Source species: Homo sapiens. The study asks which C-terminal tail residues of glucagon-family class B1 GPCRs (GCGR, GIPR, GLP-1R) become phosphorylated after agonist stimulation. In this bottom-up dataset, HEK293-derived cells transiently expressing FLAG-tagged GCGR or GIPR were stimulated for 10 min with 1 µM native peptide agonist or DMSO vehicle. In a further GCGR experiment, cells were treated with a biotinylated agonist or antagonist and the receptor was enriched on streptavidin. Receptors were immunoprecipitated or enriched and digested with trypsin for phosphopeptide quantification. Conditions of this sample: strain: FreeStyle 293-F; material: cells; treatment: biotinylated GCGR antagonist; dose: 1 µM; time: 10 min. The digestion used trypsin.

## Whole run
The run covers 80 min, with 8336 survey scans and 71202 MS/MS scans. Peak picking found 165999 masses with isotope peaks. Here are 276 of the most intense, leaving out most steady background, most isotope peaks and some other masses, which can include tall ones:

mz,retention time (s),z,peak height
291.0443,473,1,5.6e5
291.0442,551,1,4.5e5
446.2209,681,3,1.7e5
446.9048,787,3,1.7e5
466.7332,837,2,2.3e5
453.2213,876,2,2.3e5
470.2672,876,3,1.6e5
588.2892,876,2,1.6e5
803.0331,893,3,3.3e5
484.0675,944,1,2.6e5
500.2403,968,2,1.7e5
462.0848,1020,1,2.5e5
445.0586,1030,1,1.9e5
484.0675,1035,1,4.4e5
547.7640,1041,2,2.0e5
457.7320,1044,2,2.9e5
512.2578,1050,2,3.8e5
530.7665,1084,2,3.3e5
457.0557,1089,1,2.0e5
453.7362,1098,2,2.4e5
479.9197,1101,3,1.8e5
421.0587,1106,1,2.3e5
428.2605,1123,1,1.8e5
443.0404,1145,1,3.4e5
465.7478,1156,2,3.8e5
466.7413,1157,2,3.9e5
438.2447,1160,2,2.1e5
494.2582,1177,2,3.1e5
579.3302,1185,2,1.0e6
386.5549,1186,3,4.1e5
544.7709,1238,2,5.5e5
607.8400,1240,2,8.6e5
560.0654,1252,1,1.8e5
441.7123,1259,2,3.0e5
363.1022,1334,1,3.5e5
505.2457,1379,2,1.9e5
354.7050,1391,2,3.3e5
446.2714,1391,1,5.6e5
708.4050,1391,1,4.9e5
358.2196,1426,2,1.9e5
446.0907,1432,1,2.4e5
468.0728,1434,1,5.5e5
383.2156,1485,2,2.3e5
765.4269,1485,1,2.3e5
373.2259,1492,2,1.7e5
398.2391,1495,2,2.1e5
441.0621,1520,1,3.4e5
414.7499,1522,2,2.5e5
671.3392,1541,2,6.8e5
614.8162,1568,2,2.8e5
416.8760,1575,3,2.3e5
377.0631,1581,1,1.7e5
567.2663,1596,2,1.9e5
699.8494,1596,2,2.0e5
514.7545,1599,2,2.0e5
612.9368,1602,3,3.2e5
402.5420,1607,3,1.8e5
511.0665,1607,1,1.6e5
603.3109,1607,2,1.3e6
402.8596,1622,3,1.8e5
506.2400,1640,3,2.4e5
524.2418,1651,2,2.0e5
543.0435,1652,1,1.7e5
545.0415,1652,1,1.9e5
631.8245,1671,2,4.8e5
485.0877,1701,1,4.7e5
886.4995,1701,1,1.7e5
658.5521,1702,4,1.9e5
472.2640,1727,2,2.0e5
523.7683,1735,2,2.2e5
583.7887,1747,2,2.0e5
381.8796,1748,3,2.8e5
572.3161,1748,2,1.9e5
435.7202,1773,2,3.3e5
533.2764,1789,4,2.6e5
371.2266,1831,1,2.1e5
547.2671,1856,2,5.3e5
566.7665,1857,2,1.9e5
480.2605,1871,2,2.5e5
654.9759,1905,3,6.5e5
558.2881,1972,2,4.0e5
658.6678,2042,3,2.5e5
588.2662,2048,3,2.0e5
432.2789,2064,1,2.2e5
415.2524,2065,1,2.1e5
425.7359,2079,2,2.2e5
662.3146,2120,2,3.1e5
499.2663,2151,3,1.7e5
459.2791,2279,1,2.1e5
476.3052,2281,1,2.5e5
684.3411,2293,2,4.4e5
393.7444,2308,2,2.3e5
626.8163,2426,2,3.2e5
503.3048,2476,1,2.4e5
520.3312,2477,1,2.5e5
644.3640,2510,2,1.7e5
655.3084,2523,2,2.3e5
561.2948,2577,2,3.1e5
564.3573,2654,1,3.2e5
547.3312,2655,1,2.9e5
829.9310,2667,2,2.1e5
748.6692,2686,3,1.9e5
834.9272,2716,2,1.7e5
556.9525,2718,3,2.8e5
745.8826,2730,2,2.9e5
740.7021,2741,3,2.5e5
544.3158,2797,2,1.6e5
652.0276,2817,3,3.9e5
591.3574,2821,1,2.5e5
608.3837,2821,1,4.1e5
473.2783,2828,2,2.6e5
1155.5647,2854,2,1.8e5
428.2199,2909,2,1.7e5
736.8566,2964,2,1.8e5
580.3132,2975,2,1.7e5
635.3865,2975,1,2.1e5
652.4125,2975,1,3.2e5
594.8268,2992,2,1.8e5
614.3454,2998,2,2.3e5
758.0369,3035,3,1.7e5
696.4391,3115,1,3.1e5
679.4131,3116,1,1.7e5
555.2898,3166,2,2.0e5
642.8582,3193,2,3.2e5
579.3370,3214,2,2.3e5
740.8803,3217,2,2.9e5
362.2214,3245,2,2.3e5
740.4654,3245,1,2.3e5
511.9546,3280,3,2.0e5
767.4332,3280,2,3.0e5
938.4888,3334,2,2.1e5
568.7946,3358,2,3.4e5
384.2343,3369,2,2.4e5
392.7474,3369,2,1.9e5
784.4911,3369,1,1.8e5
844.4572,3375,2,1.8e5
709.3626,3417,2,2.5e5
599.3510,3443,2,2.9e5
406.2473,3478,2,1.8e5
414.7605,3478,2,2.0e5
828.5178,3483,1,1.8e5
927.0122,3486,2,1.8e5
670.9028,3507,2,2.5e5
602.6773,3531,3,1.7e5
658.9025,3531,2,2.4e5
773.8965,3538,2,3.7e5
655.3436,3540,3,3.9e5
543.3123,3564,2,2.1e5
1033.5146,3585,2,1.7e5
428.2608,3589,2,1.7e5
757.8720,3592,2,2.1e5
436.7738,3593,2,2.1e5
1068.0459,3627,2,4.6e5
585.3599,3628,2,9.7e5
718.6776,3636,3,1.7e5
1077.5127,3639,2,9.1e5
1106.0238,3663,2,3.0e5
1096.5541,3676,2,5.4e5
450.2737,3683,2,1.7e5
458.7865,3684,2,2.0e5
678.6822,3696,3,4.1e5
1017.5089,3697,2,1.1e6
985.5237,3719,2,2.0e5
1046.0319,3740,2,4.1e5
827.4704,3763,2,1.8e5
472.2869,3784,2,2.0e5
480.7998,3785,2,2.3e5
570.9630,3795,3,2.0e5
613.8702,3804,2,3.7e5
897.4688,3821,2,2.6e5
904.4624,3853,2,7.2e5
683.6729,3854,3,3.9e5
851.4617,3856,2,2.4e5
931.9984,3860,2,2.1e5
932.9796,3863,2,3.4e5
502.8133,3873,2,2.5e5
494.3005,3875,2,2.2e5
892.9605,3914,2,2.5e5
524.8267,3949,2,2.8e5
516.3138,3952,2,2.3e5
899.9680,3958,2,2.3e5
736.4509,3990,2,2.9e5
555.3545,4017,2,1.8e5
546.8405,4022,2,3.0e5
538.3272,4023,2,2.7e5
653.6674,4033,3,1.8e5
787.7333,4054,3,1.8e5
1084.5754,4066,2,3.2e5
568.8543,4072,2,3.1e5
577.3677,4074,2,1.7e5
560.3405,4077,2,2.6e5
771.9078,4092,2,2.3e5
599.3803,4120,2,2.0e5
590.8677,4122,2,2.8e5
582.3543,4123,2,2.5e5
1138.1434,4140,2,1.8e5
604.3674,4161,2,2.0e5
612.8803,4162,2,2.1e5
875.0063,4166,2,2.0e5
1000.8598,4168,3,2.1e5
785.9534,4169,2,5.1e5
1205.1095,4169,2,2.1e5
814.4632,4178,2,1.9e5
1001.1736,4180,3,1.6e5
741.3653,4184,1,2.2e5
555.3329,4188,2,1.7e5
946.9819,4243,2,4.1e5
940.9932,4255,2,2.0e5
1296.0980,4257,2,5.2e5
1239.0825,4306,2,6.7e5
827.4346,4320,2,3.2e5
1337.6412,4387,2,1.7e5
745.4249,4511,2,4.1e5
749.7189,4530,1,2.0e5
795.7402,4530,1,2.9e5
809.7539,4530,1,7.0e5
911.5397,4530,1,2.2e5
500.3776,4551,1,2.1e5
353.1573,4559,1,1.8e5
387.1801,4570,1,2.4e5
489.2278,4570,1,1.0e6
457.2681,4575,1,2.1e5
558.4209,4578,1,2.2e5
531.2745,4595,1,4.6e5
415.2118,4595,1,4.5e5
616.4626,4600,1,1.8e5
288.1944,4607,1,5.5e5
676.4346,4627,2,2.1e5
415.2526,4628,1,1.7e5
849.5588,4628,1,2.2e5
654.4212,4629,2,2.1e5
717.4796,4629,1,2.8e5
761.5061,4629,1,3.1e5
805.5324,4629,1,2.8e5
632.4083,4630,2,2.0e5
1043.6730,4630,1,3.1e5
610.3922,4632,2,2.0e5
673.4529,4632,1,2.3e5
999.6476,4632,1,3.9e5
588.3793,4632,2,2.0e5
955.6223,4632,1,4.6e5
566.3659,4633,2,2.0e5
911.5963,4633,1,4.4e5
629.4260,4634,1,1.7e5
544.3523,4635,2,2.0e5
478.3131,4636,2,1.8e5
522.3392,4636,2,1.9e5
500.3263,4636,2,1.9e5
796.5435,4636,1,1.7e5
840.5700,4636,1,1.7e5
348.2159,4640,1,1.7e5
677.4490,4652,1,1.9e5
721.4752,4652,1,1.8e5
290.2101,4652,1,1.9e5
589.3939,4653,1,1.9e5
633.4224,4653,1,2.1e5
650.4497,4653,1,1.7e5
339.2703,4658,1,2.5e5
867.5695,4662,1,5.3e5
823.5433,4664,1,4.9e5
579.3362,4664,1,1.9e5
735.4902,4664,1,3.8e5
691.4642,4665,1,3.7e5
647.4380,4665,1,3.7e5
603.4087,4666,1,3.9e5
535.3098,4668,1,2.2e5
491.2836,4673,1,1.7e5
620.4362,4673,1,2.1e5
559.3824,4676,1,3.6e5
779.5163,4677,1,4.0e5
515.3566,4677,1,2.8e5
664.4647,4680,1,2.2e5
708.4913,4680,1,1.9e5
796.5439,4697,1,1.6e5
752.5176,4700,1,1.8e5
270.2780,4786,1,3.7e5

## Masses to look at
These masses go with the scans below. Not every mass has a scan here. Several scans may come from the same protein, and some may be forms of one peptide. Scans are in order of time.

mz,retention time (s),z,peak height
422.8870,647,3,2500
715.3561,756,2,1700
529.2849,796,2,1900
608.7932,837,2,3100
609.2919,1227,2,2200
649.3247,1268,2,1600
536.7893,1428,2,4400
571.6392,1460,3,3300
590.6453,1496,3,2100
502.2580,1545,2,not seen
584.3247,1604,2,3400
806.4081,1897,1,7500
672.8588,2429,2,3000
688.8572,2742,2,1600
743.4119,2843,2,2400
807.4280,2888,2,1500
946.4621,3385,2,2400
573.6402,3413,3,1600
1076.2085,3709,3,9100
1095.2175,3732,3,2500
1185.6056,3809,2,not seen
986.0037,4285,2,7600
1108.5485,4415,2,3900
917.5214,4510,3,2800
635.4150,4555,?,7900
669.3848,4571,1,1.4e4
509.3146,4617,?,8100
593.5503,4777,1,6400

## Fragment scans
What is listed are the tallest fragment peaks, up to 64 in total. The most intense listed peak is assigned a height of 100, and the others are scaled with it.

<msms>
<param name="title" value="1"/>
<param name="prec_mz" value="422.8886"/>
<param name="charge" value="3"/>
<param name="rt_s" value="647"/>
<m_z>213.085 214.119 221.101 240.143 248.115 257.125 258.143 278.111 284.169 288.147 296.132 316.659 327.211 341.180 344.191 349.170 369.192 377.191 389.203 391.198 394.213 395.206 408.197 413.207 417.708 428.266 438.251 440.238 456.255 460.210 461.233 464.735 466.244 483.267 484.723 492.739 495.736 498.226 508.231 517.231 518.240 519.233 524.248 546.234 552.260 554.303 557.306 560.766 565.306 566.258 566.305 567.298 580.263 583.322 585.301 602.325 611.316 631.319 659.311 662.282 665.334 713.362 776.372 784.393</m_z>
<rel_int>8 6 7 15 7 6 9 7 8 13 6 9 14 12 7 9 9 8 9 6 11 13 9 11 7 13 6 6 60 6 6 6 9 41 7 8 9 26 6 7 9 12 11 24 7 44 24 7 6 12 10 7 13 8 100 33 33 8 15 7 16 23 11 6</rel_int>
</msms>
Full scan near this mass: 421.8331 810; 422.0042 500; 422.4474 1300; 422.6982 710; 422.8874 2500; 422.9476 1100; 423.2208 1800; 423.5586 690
First choice: [+57.0215]-RLEEQAAQHK (70%) or anything else (30%)
Protein: Plectin (PLEC, Q15149), if the peptide is right
Identified fragments: 284.17 -> y2, 327.21 -> b2, 395.21 -> y3-NH3, 408.20 -> AAQH internal, 428.27 -> a3, 438.25 -> b3-H2O, 456.26 -> b3, 466.24 -> y4-NH3, 483.27 -> y4, 552.26 -> b9-NH3 2+, 554.30 -> y5, 557.31 -> a4, 567.30 -> b4-H2O, 585.30 -> b4, 665.33 -> y6-NH3, 713.36 -> b5, 784.39 -> b6

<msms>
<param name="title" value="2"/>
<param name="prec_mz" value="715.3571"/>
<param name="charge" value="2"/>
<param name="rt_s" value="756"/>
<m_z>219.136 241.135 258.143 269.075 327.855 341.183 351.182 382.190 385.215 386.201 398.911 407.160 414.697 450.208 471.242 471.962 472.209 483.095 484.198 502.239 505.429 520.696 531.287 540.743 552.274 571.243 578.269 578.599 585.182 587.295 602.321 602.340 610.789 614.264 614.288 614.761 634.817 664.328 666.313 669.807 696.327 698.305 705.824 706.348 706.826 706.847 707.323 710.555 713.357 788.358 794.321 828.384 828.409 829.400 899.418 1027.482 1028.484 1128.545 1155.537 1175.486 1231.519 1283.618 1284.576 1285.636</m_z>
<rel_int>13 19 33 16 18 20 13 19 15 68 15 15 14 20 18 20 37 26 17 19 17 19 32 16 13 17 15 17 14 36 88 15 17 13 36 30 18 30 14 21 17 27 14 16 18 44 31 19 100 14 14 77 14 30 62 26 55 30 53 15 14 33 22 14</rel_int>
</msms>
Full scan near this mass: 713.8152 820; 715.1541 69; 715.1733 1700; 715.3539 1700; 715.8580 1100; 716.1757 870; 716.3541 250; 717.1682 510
First choice: [+57.0215]-REEAAVDAQQQK (30%) or REE[+57.0215]AAVDAQQQK (15%) or RE[+57.0215]EAAVDAQQQK (15%) or anything else (40%)
Protein: Plectin (PLEC, Q15149), if the peptide is right
Identified fragments, assuming the first: 258.14 -> y2-NH3, 385.22 -> y3-H2O, 386.20 -> y3-NH3, 414.70 -> b7 2+, 450.21 -> b8 2+, 471.24 -> y9-NH3 2+, 472.21 -> b3, 531.29 -> y4, 578.27 -> b10 2+, 602.32 -> y5, 614.29 -> b5, 696.33 -> b6-NH3, 706.35 -> parent-H2O 2+, 706.85 -> parent-NH3 2+, 713.36 -> b6, 828.38 -> b7, 899.42 -> b8, 1027.48 -> b9, 1155.54 -> b10, 1283.62 -> b11

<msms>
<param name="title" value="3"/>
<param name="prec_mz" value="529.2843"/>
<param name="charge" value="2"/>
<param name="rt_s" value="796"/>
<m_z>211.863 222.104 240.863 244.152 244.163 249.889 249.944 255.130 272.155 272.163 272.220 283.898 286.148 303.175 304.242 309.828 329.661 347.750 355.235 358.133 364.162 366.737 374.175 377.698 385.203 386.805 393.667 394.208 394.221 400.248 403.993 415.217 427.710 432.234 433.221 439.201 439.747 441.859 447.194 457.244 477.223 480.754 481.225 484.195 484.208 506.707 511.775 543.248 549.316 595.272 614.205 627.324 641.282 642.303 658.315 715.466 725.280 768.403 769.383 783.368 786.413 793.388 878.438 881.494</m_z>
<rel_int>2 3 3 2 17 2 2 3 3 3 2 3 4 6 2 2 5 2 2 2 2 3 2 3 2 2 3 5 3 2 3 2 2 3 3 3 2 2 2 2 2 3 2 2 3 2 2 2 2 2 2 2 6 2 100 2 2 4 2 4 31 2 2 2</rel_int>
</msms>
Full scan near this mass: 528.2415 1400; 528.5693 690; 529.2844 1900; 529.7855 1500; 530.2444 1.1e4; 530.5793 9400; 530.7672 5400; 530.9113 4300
First choice: unidentified

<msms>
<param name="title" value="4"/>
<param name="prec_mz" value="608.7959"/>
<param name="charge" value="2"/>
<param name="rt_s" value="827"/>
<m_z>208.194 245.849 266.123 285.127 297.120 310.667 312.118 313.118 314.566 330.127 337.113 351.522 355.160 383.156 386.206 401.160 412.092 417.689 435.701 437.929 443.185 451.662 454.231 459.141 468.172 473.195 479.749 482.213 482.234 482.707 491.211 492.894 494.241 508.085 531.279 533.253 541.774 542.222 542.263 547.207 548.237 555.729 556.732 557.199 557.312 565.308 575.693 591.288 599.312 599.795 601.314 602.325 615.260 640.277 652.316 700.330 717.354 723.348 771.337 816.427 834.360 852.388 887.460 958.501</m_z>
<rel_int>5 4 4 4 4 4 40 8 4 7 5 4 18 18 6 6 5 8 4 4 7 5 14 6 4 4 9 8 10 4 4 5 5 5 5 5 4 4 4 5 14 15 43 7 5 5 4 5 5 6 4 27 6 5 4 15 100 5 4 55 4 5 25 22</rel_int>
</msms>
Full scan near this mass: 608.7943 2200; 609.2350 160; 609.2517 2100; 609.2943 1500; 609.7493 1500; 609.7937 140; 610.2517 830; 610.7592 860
First choice: EEAAVDAQQQK (99%)
Protein: Plectin (PLEC, Q15149)
Identified fragments: 312.12 -> b3-H2O, 330.13 -> b3, 383.16 -> b4-H2O, 386.21 -> y3-NH3, 401.16 -> b4, 443.19 -> DAQQ internal, 479.75 -> y9 2+, 482.23 -> b5-H2O, 531.28 -> y4, 599.80 -> parent-H2O 2+, 602.33 -> y5, 615.26 -> b6, 700.33 -> y6-NH3, 717.35 -> y6, 816.43 -> y7, 887.46 -> y8, 958.50 -> y9

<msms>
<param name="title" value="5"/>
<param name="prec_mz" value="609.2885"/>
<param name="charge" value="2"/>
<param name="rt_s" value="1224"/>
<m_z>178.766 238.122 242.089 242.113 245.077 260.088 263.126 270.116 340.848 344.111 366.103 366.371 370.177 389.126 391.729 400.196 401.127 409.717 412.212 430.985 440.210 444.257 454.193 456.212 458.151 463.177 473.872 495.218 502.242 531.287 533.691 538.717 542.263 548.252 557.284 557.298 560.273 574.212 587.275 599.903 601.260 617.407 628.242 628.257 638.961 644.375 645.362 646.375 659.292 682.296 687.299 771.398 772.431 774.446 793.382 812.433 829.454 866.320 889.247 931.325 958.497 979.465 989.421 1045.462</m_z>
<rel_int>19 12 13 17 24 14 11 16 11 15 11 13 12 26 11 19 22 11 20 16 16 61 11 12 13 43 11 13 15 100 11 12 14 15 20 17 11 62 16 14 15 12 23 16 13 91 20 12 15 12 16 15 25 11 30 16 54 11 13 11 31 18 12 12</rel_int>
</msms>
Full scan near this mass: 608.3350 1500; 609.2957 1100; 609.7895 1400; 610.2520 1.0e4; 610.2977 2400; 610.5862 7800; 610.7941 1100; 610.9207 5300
First choice: [+57.0215]-SDEGQLSPATR (70%) or anything else (30%)
Protein: Plectin (PLEC, Q15149), if the peptide is right
Identified fragments: 260.09 -> b2, 389.13 -> b3, 444.26 -> y4, 531.29 -> y5, 574.21 -> b5, 644.38 -> y6, 687.30 -> b6, 772.43 -> y7, 812.43 -> y8-NH3, 829.45 -> y8, 958.50 -> y9

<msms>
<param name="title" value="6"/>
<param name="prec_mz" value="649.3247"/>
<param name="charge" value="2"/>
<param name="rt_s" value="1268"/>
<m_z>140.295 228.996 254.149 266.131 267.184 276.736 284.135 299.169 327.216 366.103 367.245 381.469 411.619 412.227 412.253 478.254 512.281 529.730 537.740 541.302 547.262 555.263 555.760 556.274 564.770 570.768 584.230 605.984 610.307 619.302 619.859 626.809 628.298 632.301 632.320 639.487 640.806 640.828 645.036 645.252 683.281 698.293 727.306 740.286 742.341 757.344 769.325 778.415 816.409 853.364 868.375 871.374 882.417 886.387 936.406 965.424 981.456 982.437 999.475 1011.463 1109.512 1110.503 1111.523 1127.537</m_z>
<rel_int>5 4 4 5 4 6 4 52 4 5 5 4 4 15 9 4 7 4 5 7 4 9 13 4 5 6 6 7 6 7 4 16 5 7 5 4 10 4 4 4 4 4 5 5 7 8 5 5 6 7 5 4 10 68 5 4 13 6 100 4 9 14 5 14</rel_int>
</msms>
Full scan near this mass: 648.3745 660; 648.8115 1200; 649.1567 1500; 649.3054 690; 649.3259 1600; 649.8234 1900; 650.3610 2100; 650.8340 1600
First choice: [+57.0215]-LQLEETDHQK (80%) or anything else (20%)
Protein: Plectin (PLEC, Q15149), if the peptide is right
Identified fragments: 299.17 -> b2, 412.23 -> y3, 412.25 -> b3, 541.30 -> b4, 555.26 -> y9-H2O 2+, 555.76 -> y9-NH3 2+, 628.30 -> y5, 640.81 -> parent-NH3 2+, 757.34 -> y6, 868.38 -> y7-H2O, 886.39 -> y7, 981.46 -> y8-H2O, 982.44 -> y8-NH3, 999.48 -> y8, 1109.51 -> y9-H2O, 1110.50 -> y9-NH3, 1127.54 -> y9

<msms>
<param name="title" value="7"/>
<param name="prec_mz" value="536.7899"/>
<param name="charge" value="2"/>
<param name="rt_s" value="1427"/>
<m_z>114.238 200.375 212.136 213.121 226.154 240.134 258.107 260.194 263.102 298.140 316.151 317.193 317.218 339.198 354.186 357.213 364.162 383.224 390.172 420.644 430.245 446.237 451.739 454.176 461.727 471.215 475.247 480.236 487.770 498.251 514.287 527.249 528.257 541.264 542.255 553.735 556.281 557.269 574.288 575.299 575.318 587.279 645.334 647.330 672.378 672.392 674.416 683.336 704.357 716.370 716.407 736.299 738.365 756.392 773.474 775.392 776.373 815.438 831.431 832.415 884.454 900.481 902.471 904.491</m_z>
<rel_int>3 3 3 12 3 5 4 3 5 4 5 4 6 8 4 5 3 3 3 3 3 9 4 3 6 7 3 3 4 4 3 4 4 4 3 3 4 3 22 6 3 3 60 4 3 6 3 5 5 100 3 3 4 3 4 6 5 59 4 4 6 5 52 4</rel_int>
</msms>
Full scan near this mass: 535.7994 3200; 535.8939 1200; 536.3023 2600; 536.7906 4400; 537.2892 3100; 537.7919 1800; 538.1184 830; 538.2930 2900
First choice: [+57.0215]-LSVAAQEAAR (85%) or anything else (15%)
Protein: Plectin (PLEC, Q15149)
Identified fragments: 240.13 -> b2-H2O, 258.11 -> QE internal, 317.19 -> y3, 357.21 -> b3, 446.24 -> y4, 451.74 -> y9 2+, 556.28 -> y5-H2O, 557.27 -> y5-NH3, 645.33 -> y6, 716.37 -> y7, 756.39 -> b7, 815.44 -> y8, 884.45 -> y9-H2O, 902.47 -> y9

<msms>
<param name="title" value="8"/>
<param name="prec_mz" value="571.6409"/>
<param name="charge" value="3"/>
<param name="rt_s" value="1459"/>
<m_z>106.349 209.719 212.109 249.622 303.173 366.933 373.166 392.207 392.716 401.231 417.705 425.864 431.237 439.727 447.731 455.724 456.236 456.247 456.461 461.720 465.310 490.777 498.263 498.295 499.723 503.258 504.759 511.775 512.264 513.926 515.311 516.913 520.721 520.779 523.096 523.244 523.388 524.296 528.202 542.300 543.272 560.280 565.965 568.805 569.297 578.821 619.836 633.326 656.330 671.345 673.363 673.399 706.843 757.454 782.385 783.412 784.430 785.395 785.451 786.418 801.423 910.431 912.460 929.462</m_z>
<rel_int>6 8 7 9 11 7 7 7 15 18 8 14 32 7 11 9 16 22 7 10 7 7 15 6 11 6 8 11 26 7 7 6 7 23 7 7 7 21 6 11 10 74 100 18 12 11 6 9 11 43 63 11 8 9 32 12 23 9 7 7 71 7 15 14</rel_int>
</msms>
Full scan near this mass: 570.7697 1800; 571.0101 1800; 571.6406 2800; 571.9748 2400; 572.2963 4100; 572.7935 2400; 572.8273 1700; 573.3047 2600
First choice: RKQEELQQLEQQR (99%)
Protein: Plectin (PLEC, Q15149)
Identified fragments: 303.17 -> y2, 392.21 -> y6-H2O 2+, 392.72 -> b6 2+, 431.24 -> y3, 456.24 -> y7-H2O 2+, 511.78 -> b8-H2O 2+, 512.26 -> b8-NH3 2+, 520.78 -> b8 2+, 524.30 -> b4-H2O, 542.30 -> b4, 560.28 -> y4, 565.97 -> parent-NH3 3+, 568.81 -> b9-NH3 2+, 633.33 -> b10-NH3 2+, 656.33 -> y5-NH3, 671.35 -> b5, 673.36 -> y5, 783.41 -> y6-H2O, 784.43 -> b6, 801.42 -> y6, 912.46 -> y7-NH3, 929.46 -> y7

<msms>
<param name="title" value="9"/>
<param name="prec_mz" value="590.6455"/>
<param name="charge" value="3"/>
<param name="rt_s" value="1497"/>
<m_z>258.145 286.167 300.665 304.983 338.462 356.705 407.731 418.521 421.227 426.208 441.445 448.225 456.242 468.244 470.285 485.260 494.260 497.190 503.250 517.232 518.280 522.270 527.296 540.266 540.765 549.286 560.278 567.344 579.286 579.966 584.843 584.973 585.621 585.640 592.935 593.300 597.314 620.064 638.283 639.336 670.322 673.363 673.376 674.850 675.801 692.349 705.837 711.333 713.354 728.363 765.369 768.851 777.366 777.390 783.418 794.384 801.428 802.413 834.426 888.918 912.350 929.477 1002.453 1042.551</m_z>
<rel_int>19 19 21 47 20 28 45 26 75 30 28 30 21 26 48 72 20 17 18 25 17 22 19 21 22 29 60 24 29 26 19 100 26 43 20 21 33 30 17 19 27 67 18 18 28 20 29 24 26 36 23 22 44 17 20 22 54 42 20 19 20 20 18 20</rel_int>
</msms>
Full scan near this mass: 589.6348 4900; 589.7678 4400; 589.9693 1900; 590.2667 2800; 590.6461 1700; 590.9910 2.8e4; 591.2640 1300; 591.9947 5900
Against scan 8, this peptide measures about 57.01 Da heavier. The peaks in common include scan 8's y4, y5, y6 and y7. Moved by the same mass, divided by the ion's charge: scan 8's b5 to 728.36, b6 2+ to 421.23, b8 2+ to 549.29.
First choice: [+57.0215]-RKQEELQQLEQQR (60%) or anything else (40%)
Protein: Plectin (PLEC, Q15149), if the peptide is right
Identified fragments: 421.23 -> b6 2+, 456.24 -> y7-H2O 2+, 470.29 -> b3, 485.26 -> b7 2+, 540.77 -> b8-NH3 2+, 549.29 -> b8 2+, 560.28 -> y4, 584.97 -> parent-NH3 3+, 597.31 -> b9-NH3 2+, 673.36 -> y5, 711.33 -> b5-NH3, 728.36 -> b5, 783.42 -> y6-H2O, 801.43 -> y6, 929.48 -> y7, 1042.55 -> y8

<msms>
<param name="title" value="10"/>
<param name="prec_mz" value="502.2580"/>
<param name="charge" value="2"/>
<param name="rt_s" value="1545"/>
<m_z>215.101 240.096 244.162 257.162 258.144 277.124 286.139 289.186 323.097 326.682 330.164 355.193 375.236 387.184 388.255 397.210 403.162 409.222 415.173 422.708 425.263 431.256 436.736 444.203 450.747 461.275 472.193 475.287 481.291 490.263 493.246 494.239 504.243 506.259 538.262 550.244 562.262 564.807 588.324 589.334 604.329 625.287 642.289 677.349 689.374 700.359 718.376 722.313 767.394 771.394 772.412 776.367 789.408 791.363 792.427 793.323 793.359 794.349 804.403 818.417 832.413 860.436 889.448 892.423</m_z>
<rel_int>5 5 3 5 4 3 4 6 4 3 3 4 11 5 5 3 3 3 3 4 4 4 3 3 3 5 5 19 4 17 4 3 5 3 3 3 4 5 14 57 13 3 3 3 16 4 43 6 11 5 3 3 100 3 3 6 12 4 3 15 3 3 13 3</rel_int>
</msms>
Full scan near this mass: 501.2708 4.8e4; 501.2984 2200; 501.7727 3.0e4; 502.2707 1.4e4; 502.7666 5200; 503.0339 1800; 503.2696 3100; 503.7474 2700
First choice: DVAEVDTVR (99%)
Protein: Plectin (PLEC, Q15149)
Identified fragments: 215.10 -> b2, 257.16 -> y2-NH3, 258.14 -> a3, 286.14 -> b3, 375.24 -> y3, 490.26 -> y4, 493.25 -> parent-H2O 2+, 589.33 -> y5, 700.36 -> y6-H2O, 718.38 -> y6, 771.39 -> y7-H2O, 789.41 -> y7
Probably co-isolated: LAETYLHR, 2+, precursor 501.77. Ions: 425.26 -> y3, 588.32 -> y4, 689.37 -> y5, 818.42 -> y6, 889.45 -> y7

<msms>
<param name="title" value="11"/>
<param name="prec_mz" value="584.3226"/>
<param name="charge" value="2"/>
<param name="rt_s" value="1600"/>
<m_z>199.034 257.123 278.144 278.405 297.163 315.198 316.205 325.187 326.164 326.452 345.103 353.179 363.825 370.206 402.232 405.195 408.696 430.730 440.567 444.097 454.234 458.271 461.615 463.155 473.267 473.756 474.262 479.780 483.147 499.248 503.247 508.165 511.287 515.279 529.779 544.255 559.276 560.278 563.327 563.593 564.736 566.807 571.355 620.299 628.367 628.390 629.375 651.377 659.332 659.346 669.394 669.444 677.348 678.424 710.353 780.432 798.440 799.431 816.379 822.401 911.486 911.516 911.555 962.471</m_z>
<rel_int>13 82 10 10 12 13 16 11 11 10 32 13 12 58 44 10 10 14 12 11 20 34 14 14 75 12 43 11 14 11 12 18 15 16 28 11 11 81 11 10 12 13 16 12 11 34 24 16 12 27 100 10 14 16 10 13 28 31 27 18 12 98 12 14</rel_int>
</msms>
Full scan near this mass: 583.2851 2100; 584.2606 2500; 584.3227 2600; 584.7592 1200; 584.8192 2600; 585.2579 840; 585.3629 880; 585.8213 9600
First choice: [+57.0215]-AQLEPVASPAK (70%) or anything else (30%)
Protein: Plectin (PLEC, Q15149), if the peptide is right
Identified fragments: 257.12 -> b2, 315.20 -> y3, 353.18 -> b3-NH3, 370.21 -> b3, 402.23 -> y4, 473.27 -> y5, 499.25 -> b4, 511.29 -> y10-H2O 2+, 651.38 -> y7-H2O, 669.39 -> y7, 677.35 -> b6-H2O, 780.43 -> y8-H2O, 798.44 -> y8, 911.52 -> y9

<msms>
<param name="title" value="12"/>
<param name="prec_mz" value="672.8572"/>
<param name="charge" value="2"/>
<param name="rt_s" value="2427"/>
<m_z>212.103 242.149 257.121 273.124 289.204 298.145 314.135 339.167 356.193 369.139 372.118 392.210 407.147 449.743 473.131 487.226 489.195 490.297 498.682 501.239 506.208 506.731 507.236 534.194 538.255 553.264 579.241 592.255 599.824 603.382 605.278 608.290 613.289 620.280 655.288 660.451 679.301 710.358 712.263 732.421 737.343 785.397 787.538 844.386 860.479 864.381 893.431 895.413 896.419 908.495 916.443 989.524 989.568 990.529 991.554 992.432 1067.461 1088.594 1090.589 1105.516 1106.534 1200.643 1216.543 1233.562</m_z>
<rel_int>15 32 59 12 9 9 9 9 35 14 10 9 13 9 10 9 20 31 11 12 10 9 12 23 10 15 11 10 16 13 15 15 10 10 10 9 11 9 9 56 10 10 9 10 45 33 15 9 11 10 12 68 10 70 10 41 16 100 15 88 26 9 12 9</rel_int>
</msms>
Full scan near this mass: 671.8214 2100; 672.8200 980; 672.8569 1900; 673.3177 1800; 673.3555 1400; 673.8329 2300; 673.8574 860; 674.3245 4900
First choice: [+57.0215]-AQVEQELTTLR (60%) or anything else (40%)
Protein: Plectin (PLEC, Q15149), if the peptide is right
Identified fragments: 257.12 -> b2, 339.17 -> b3-NH3, 356.19 -> b3, 490.30 -> y4, 599.82 -> y10-H2O 2+, 603.38 -> y5, 613.29 -> b5, 732.42 -> y6, 860.48 -> y7, 989.52 -> y8, 990.53 -> y8 isotope, 1088.59 -> y9

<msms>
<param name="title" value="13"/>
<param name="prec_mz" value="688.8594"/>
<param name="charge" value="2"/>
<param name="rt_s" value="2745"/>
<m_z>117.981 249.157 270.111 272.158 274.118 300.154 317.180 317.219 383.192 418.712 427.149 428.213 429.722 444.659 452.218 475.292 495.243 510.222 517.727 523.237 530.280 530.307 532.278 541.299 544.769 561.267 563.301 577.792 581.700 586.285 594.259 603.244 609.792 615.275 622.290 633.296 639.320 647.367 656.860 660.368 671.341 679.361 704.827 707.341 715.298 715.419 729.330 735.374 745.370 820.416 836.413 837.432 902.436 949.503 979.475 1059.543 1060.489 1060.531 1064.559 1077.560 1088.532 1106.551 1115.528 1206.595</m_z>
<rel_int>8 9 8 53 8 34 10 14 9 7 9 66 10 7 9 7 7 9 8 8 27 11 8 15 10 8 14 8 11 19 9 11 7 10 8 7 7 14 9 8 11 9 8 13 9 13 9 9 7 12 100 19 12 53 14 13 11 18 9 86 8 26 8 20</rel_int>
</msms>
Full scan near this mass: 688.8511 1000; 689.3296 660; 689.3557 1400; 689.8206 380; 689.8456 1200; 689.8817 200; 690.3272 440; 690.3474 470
First choice: [+57.0215]-LEQLFQDEVAK (80%) or anything else (20%)
Protein: Plectin (PLEC, Q15149), if the peptide is right
Identified fragments: 272.16 -> a2, 300.15 -> b2, 317.22 -> y3, 418.71 -> y7 2+, 428.21 -> b3, 530.28 -> y9-H2O 2+, 541.30 -> b4, 671.34 -> b5-NH3, 836.41 -> y7, 949.50 -> y8, 1059.54 -> y9-H2O, 1060.49 -> b8, 1060.53 -> y9-NH3, 1077.56 -> y9, 1206.60 -> y10

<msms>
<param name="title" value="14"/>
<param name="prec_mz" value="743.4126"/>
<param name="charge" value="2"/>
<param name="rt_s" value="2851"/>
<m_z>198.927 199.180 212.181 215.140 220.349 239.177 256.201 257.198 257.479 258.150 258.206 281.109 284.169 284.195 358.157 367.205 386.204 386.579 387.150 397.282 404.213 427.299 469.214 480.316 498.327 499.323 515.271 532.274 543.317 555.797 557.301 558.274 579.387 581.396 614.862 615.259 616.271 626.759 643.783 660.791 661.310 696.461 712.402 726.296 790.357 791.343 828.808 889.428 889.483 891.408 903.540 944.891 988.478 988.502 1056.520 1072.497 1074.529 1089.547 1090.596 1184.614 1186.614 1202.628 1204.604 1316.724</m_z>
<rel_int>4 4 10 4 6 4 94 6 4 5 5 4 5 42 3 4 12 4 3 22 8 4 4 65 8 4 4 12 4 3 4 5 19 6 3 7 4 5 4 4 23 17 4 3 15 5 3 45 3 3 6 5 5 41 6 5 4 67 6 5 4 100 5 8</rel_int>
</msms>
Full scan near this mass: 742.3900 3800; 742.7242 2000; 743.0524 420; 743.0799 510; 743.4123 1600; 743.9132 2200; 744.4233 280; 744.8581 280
First choice: [+57.0215]-IIITVVEEQEQK (70%) or anything else (30%)
Protein: Plectin (PLEC, Q15149), if the peptide is right
Identified fragments: 215.14 -> IT internal, 256.20 -> a2, 258.15 -> y2-NH3, 284.20 -> b2, 386.20 -> y3-H2O, 387.15 -> EEQ internal, 397.28 -> b3, 404.21 -> y3, 480.32 -> b4-H2O, 498.33 -> b4, 532.27 -> y4, 579.39 -> b5-H2O, 661.31 -> y5, 696.46 -> b6, 790.36 -> y6, 889.43 -> y7, 988.50 -> y8, 1072.50 -> y9-NH3, 1089.55 -> y9, 1184.61 -> y10-H2O, 1202.63 -> y10

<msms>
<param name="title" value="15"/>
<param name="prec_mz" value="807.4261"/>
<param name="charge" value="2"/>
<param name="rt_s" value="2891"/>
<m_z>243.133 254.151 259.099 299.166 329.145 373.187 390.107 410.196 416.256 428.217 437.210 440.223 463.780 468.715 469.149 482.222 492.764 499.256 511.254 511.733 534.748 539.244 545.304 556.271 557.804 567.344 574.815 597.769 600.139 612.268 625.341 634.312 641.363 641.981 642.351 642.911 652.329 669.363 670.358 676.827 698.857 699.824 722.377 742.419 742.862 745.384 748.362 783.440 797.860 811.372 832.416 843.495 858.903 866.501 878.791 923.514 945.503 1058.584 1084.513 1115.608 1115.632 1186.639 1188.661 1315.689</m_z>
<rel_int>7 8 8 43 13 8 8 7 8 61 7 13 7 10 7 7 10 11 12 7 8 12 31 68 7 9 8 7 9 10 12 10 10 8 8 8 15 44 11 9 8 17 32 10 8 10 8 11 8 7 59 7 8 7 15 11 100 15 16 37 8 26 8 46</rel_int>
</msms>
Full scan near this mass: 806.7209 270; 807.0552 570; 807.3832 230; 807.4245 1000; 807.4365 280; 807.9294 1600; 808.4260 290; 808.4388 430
First choice: [+57.0215]-LQEAGILSAEELQR (85%) or anything else (15%)
Protein: Plectin (PLEC, Q15149)
Identified fragments: 243.13 -> EL internal, 299.17 -> b2, 329.15 -> QEA internal, 410.20 -> b3-H2O, 416.26 -> y3, 428.22 -> b3, 482.22 -> b4-NH3, 499.26 -> b4, 539.24 -> b5-NH3, 545.30 -> y4, 556.27 -> b5, 641.36 -> a6, 652.33 -> b6-NH3, 669.36 -> b6, 722.38 -> y13 2+, 745.38 -> y6, 832.42 -> y7, 945.50 -> y8, 1058.58 -> y9, 1115.61 -> y10, 1186.64 -> y11, 1315.69 -> y12

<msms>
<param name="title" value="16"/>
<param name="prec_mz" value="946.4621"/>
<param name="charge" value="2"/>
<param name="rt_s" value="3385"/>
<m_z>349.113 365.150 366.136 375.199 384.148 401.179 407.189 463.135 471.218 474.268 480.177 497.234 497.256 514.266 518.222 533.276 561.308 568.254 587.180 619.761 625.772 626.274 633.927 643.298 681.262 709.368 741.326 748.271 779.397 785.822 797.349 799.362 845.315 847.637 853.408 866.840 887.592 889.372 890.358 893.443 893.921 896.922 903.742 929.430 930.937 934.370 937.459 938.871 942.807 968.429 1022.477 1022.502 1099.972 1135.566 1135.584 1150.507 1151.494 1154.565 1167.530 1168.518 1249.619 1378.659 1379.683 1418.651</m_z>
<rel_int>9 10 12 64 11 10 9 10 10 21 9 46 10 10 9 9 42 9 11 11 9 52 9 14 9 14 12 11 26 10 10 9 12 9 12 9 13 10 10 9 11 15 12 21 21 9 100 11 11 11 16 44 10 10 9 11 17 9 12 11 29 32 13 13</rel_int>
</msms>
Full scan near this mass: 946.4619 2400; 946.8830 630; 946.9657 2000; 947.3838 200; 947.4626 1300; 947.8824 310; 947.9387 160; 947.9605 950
First choice: [+57.0215]-QTNLENLDQAFSVAER (55%) or anything else (45%)
Protein: Plectin (PLEC, Q15149), if the peptide is right
Identified fragments: 375.20 -> y3, 384.15 -> b3-NH3, 401.18 -> b3, 471.22 -> NLEN internal, 474.27 -> y4, 497.23 -> b4-NH3, 514.27 -> b4, 561.31 -> y5, 626.27 -> b5-NH3, 643.30 -> b5, 779.40 -> y7, 853.41 -> b7-NH3, 937.46 -> parent-H2O 2+, 968.43 -> b8-NH3, 1022.50 -> y9, 1135.57 -> y10, 1167.53 -> b10-NH3, 1249.62 -> y11, 1378.66 -> y12, 1418.65 -> b12

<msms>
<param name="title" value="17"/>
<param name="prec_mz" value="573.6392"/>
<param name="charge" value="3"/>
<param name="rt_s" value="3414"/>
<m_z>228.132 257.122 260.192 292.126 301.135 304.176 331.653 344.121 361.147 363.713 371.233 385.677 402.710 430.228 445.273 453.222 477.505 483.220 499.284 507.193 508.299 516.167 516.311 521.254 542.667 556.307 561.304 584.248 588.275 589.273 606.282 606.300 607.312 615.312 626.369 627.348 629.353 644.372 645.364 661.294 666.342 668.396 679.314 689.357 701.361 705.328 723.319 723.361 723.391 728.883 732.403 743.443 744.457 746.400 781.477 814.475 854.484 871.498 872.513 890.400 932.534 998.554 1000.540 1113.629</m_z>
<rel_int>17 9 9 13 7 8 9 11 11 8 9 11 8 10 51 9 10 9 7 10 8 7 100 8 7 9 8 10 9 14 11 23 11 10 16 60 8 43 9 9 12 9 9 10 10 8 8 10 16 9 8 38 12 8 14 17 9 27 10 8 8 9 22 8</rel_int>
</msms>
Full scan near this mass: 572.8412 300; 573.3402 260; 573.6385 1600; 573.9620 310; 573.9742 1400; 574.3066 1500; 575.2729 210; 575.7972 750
First choice: [+57.0215]-GIYQSLEGAVQAGQLK (60%) or anything else (40%)
Protein: Plectin (PLEC, Q15149), if the peptide is right
Identified fragments: 228.13 -> b2, 257.12 -> QAG internal, 292.13 -> YQ internal, 363.71 -> y7-NH3 2+, 371.23 -> y3-NH3, 445.27 -> y4, 499.28 -> y5-NH3, 516.31 -> y5, 588.28 -> b5-H2O, 589.27 -> b5-NH3, 606.28 -> b5, 627.35 -> y6-NH3, 644.37 -> y6, 701.36 -> b6-H2O, 743.44 -> y7, 746.40 -> y14 2+, 814.48 -> y8, 854.48 -> y9-NH3, 871.50 -> y9, 1000.54 -> y10, 1113.63 -> y11

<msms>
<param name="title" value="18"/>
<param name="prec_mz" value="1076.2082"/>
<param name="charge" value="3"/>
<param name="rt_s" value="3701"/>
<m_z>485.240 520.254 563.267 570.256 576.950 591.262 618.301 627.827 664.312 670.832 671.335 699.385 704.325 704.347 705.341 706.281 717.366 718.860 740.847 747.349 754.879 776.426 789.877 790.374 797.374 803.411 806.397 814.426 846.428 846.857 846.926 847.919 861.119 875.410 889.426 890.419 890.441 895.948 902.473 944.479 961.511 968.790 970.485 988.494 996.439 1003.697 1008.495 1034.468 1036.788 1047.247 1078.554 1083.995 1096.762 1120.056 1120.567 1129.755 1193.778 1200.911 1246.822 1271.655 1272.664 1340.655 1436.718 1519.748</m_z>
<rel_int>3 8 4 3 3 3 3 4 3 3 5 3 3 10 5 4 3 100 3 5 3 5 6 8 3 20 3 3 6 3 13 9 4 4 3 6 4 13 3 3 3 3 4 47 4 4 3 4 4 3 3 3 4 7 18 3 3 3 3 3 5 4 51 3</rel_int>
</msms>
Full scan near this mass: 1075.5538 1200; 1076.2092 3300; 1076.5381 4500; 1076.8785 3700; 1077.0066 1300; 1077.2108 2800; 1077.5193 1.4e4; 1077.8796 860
First choice: VLSSSGSEAAVPSVC[+57.0215]FLVPPPNQEAQEAVTR (60%) or anything else (40%)
Protein: Plectin (PLEC, Q15149), if the peptide is right
Identified fragments: 591.26 -> PSVC[+57.0215]F internal, 618.30 -> b7, 704.35 -> PSVC[+57.0215]FL internal, 718.86 -> y13 2+, 747.35 -> b8, 889.43 -> b10, 970.49 -> b11-H2O, 988.49 -> b11, 1120.06 -> y20 2+, 1271.66 -> b14, 1272.66 -> b14 isotope, 1436.72 -> y13

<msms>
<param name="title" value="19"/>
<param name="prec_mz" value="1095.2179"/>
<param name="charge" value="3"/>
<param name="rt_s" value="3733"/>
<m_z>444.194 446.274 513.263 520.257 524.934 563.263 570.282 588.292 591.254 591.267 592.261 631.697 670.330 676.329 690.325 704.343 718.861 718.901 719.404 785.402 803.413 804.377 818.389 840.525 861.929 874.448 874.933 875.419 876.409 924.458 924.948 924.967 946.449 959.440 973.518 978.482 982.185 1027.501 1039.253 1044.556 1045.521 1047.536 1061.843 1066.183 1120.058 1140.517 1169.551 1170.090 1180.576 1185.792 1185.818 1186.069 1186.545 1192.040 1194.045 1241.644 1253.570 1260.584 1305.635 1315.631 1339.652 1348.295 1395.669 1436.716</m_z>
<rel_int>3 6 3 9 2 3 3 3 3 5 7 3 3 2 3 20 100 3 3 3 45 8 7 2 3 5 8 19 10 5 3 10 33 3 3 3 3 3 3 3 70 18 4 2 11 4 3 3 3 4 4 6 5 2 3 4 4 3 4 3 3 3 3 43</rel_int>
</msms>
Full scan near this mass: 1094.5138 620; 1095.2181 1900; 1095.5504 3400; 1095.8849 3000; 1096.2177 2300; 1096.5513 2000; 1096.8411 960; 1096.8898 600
First choice: [+57.0215]-VLSSSGSEAAVPSVC[+57.0215]FLVPPPNQEAQEAVTR (35%) or anything else (65%)
Protein: Plectin (PLEC, Q15149), if the peptide is right
Identified fragments: 444.19 -> PSVC[+57.0215] internal, 446.27 -> y4, 513.26 -> b5-H2O, 520.26 -> VC[+57.0215]FL internal, 570.28 -> b6-H2O, 588.29 -> b6, 670.33 -> y12 2+, 704.34 -> PSVC[+57.0215]FL internal, 718.86 -> y13 2+, 804.38 -> b8, 875.42 -> b9, 946.45 -> b10, 978.48 -> y17 2+, 1027.50 -> b11-H2O, 1045.52 -> b11, 1120.06 -> y20 2+, 1339.65 -> y12, 1436.72 -> y13

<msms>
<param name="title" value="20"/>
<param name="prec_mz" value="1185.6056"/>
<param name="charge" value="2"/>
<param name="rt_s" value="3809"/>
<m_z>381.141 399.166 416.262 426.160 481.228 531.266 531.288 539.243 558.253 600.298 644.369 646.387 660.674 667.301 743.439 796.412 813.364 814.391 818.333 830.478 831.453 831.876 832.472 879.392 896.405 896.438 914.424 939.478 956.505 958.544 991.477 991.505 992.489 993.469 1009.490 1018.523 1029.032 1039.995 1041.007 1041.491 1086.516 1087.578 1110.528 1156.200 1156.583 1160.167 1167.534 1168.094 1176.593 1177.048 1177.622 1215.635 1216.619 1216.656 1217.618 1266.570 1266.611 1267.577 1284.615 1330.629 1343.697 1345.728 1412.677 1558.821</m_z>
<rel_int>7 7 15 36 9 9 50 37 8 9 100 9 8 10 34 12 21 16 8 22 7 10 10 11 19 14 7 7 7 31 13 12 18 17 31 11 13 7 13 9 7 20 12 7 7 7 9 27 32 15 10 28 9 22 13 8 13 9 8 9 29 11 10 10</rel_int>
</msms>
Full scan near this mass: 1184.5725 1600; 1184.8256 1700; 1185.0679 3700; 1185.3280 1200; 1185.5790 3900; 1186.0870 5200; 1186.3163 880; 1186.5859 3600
First choice: [+57.0215]-EQELQQTLQQEQSVLDQLR (30%) or EQE[+57.0215]LQQTLQQEQSVLDQLR (15%) or E[+57.0215]QELQQTLQQEQSVLDQLR (15%) or anything else (40%)
Protein: Plectin (PLEC, Q15149), if the peptide is right
Identified fragments, assuming the first: 416.26 -> y3, 426.16 -> b3-H2O, 531.29 -> y4, 539.24 -> b4-H2O, 644.37 -> y5, 667.30 -> b5-H2O, 743.44 -> y6, 813.36 -> b6, 830.48 -> y7, 896.41 -> b7-H2O, 914.42 -> b7, 958.54 -> y8, 1009.49 -> b8-H2O, 1087.58 -> y9, 1176.59 -> parent-H2O 2+, 1215.64 -> y10, 1266.61 -> b10-NH3, 1343.70 -> y11, 1412.68 -> b11

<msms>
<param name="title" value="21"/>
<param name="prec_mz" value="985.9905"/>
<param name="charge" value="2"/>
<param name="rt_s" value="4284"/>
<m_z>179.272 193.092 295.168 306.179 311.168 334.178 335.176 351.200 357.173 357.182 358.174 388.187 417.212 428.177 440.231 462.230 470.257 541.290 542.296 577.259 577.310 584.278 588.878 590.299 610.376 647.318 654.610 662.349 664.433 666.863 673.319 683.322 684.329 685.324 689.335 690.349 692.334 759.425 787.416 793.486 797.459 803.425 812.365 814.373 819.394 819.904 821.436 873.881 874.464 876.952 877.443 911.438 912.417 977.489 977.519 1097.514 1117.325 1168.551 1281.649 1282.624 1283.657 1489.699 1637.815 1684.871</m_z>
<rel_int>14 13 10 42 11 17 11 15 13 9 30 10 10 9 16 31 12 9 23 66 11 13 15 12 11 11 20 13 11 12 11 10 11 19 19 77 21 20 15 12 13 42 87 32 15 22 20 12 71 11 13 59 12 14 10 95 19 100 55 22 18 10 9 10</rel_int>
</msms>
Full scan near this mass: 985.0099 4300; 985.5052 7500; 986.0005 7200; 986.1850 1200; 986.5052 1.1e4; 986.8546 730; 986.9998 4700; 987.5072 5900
First choice: [+57.0215]-YLQDLLAWVEENQHR (75%) or anything else (25%)
Protein: Plectin (PLEC, Q15149), if the peptide is right
Identified fragments: 306.18 -> a2, 334.18 -> b2, 440.23 -> y3, 462.23 -> b3, 577.26 -> b4, 662.35 -> a5, 673.32 -> b5-NH3, 683.32 -> y5, 690.35 -> b5, 803.43 -> b6, 812.37 -> y6, 819.39 -> y13 2+, 874.46 -> b7, 911.44 -> y7, 977.49 -> parent-NH3 2+, 1097.51 -> y8, 1168.55 -> y9, 1281.65 -> y10, 1637.82 -> y13

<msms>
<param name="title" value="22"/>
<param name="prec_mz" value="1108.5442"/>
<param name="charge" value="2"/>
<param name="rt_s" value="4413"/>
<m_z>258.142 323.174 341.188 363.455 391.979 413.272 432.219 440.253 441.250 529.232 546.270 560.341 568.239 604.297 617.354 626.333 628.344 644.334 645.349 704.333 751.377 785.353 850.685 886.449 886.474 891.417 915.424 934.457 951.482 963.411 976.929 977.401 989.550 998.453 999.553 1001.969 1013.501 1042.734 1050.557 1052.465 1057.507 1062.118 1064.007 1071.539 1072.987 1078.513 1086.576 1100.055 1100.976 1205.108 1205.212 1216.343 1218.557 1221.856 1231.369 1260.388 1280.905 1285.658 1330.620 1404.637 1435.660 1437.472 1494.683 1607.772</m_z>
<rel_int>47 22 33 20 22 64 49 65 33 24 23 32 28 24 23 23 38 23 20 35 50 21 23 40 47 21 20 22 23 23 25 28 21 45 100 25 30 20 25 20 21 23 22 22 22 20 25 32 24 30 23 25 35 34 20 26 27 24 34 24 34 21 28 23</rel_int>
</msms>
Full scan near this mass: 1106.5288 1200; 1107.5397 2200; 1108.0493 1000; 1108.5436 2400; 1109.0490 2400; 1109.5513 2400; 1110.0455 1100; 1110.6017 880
First choice: [+57.0215]-TVTVWELISSEYFTAEQR (40%) or anything else (60%)
Protein: Plectin (PLEC, Q15149), if the peptide is right
Identified fragments: 258.14 -> b2, 341.19 -> b3-H2O, 432.22 -> y3, 440.25 -> b4-H2O, 604.30 -> y5, 626.33 -> b5-H2O, 644.33 -> b5, 751.38 -> y6, 886.47 -> b7, 999.55 -> b8, 1086.58 -> b9, 1100.06 -> parent-NH3 2+, 1330.62 -> y11

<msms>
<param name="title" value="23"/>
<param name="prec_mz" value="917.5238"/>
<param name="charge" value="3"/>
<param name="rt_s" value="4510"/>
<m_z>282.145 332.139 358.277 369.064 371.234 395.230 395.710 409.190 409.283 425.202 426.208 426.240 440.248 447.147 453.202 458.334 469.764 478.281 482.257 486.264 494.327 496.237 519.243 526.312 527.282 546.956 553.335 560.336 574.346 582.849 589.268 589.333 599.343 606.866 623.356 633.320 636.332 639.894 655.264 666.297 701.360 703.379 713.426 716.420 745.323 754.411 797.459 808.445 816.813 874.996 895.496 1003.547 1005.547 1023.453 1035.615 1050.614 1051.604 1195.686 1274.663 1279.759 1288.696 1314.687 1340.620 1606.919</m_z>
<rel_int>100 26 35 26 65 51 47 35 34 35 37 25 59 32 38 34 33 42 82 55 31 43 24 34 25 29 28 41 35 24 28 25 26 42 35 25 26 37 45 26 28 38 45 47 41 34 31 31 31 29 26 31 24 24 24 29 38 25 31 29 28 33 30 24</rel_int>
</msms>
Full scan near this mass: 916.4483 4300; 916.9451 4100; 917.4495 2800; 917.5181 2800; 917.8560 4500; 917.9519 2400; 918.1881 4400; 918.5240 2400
First choice: [+57.0215]-QLLSPGTALILLEAQAASGFLLDPVR (40%) or anything else (60%)
Protein: Plectin (PLEC, Q15149), if the peptide is right
Identified fragments: 282.15 -> b2-NH3, 371.23 -> y3, 395.23 -> b3-NH3, 440.25 -> PGTAL internal, 482.26 -> b4-NH3, 486.26 -> y4, 599.34 -> y5, 636.33 -> b6-NH3, 754.41 -> b7, 1003.55 -> y9, 1051.60 -> b10

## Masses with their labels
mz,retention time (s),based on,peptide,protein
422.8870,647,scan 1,[+57.0215]-RLEEQAAQHK (uncertain),"PLEC, if the peptide is right"
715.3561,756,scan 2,[+57.0215]-REEAAVDAQQQK (only a guess),"PLEC, if the peptide is right"
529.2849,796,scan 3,no label,-
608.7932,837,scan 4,EEAAVDAQQQK,PLEC
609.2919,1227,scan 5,[+57.0215]-SDEGQLSPATR (uncertain),"PLEC, if the peptide is right"
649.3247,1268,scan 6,[+57.0215]-LQLEETDHQK (uncertain),"PLEC, if the peptide is right"
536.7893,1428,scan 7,[+57.0215]-LSVAAQEAAR,PLEC
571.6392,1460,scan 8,RKQEELQQLEQQR,PLEC
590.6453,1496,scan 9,[+57.0215]-RKQEELQQLEQQR (uncertain),"PLEC, if the peptide is right"
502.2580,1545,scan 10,DVAEVDTVR,PLEC
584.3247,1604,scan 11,[+57.0215]-AQLEPVASPAK (uncertain),"PLEC, if the peptide is right"
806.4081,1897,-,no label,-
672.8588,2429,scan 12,[+57.0215]-AQVEQELTTLR (uncertain),"PLEC, if the peptide is right"
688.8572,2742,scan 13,[+57.0215]-LEQLFQDEVAK (uncertain),"PLEC, if the peptide is right"
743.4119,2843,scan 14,[+57.0215]-IIITVVEEQEQK (uncertain),"PLEC, if the peptide is right"
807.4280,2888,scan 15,[+57.0215]-LQEAGILSAEELQR,PLEC
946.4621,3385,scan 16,[+57.0215]-QTNLENLDQAFSVAER (uncertain),"PLEC, if the peptide is right"
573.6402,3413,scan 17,[+57.0215]-GIYQSLEGAVQAGQLK (uncertain),"PLEC, if the peptide is right"
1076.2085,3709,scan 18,VLSSSGSEAAVPSVC[+57.0215]FLVPPPNQEAQEAVTR (uncertain),"PLEC, if the peptide is right"
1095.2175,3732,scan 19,[+57.0215]-VLSSSGSEAAVPSVC[+57.0215]FLVPPPNQEAQEAVTR (only a guess),"PLEC, if the peptide is right"
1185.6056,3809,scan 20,[+57.0215]-EQELQQTLQQEQSVLDQLR (only a guess),"PLEC, if the peptide is right"
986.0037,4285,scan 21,[+57.0215]-YLQDLLAWVEENQHR (uncertain),"PLEC, if the peptide is right"
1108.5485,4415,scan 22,[+57.0215]-TVTVWELISSEYFTAEQR (only a guess),"PLEC, if the peptide is right"
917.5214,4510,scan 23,[+57.0215]-QLLSPGTALILLEAQAASGFLLDPVR (only a guess),"PLEC, if the peptide is right"
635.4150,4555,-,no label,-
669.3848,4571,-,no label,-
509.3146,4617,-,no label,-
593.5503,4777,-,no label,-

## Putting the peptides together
- Scans 4, 7, 8, 10 and 15: 5 peptides of Plectin (PLEC, Q15149). These scans cover residues 1542-1552, 2420-2429, 2705-2717, 2795-2808 and 3146-3154 of its 4684 residues. Scans 1, 2, 5, 6, 9, 11, 12, 13, 14, 16, 17, 18, 19, 20, 21, 22 and 23 may belong here too.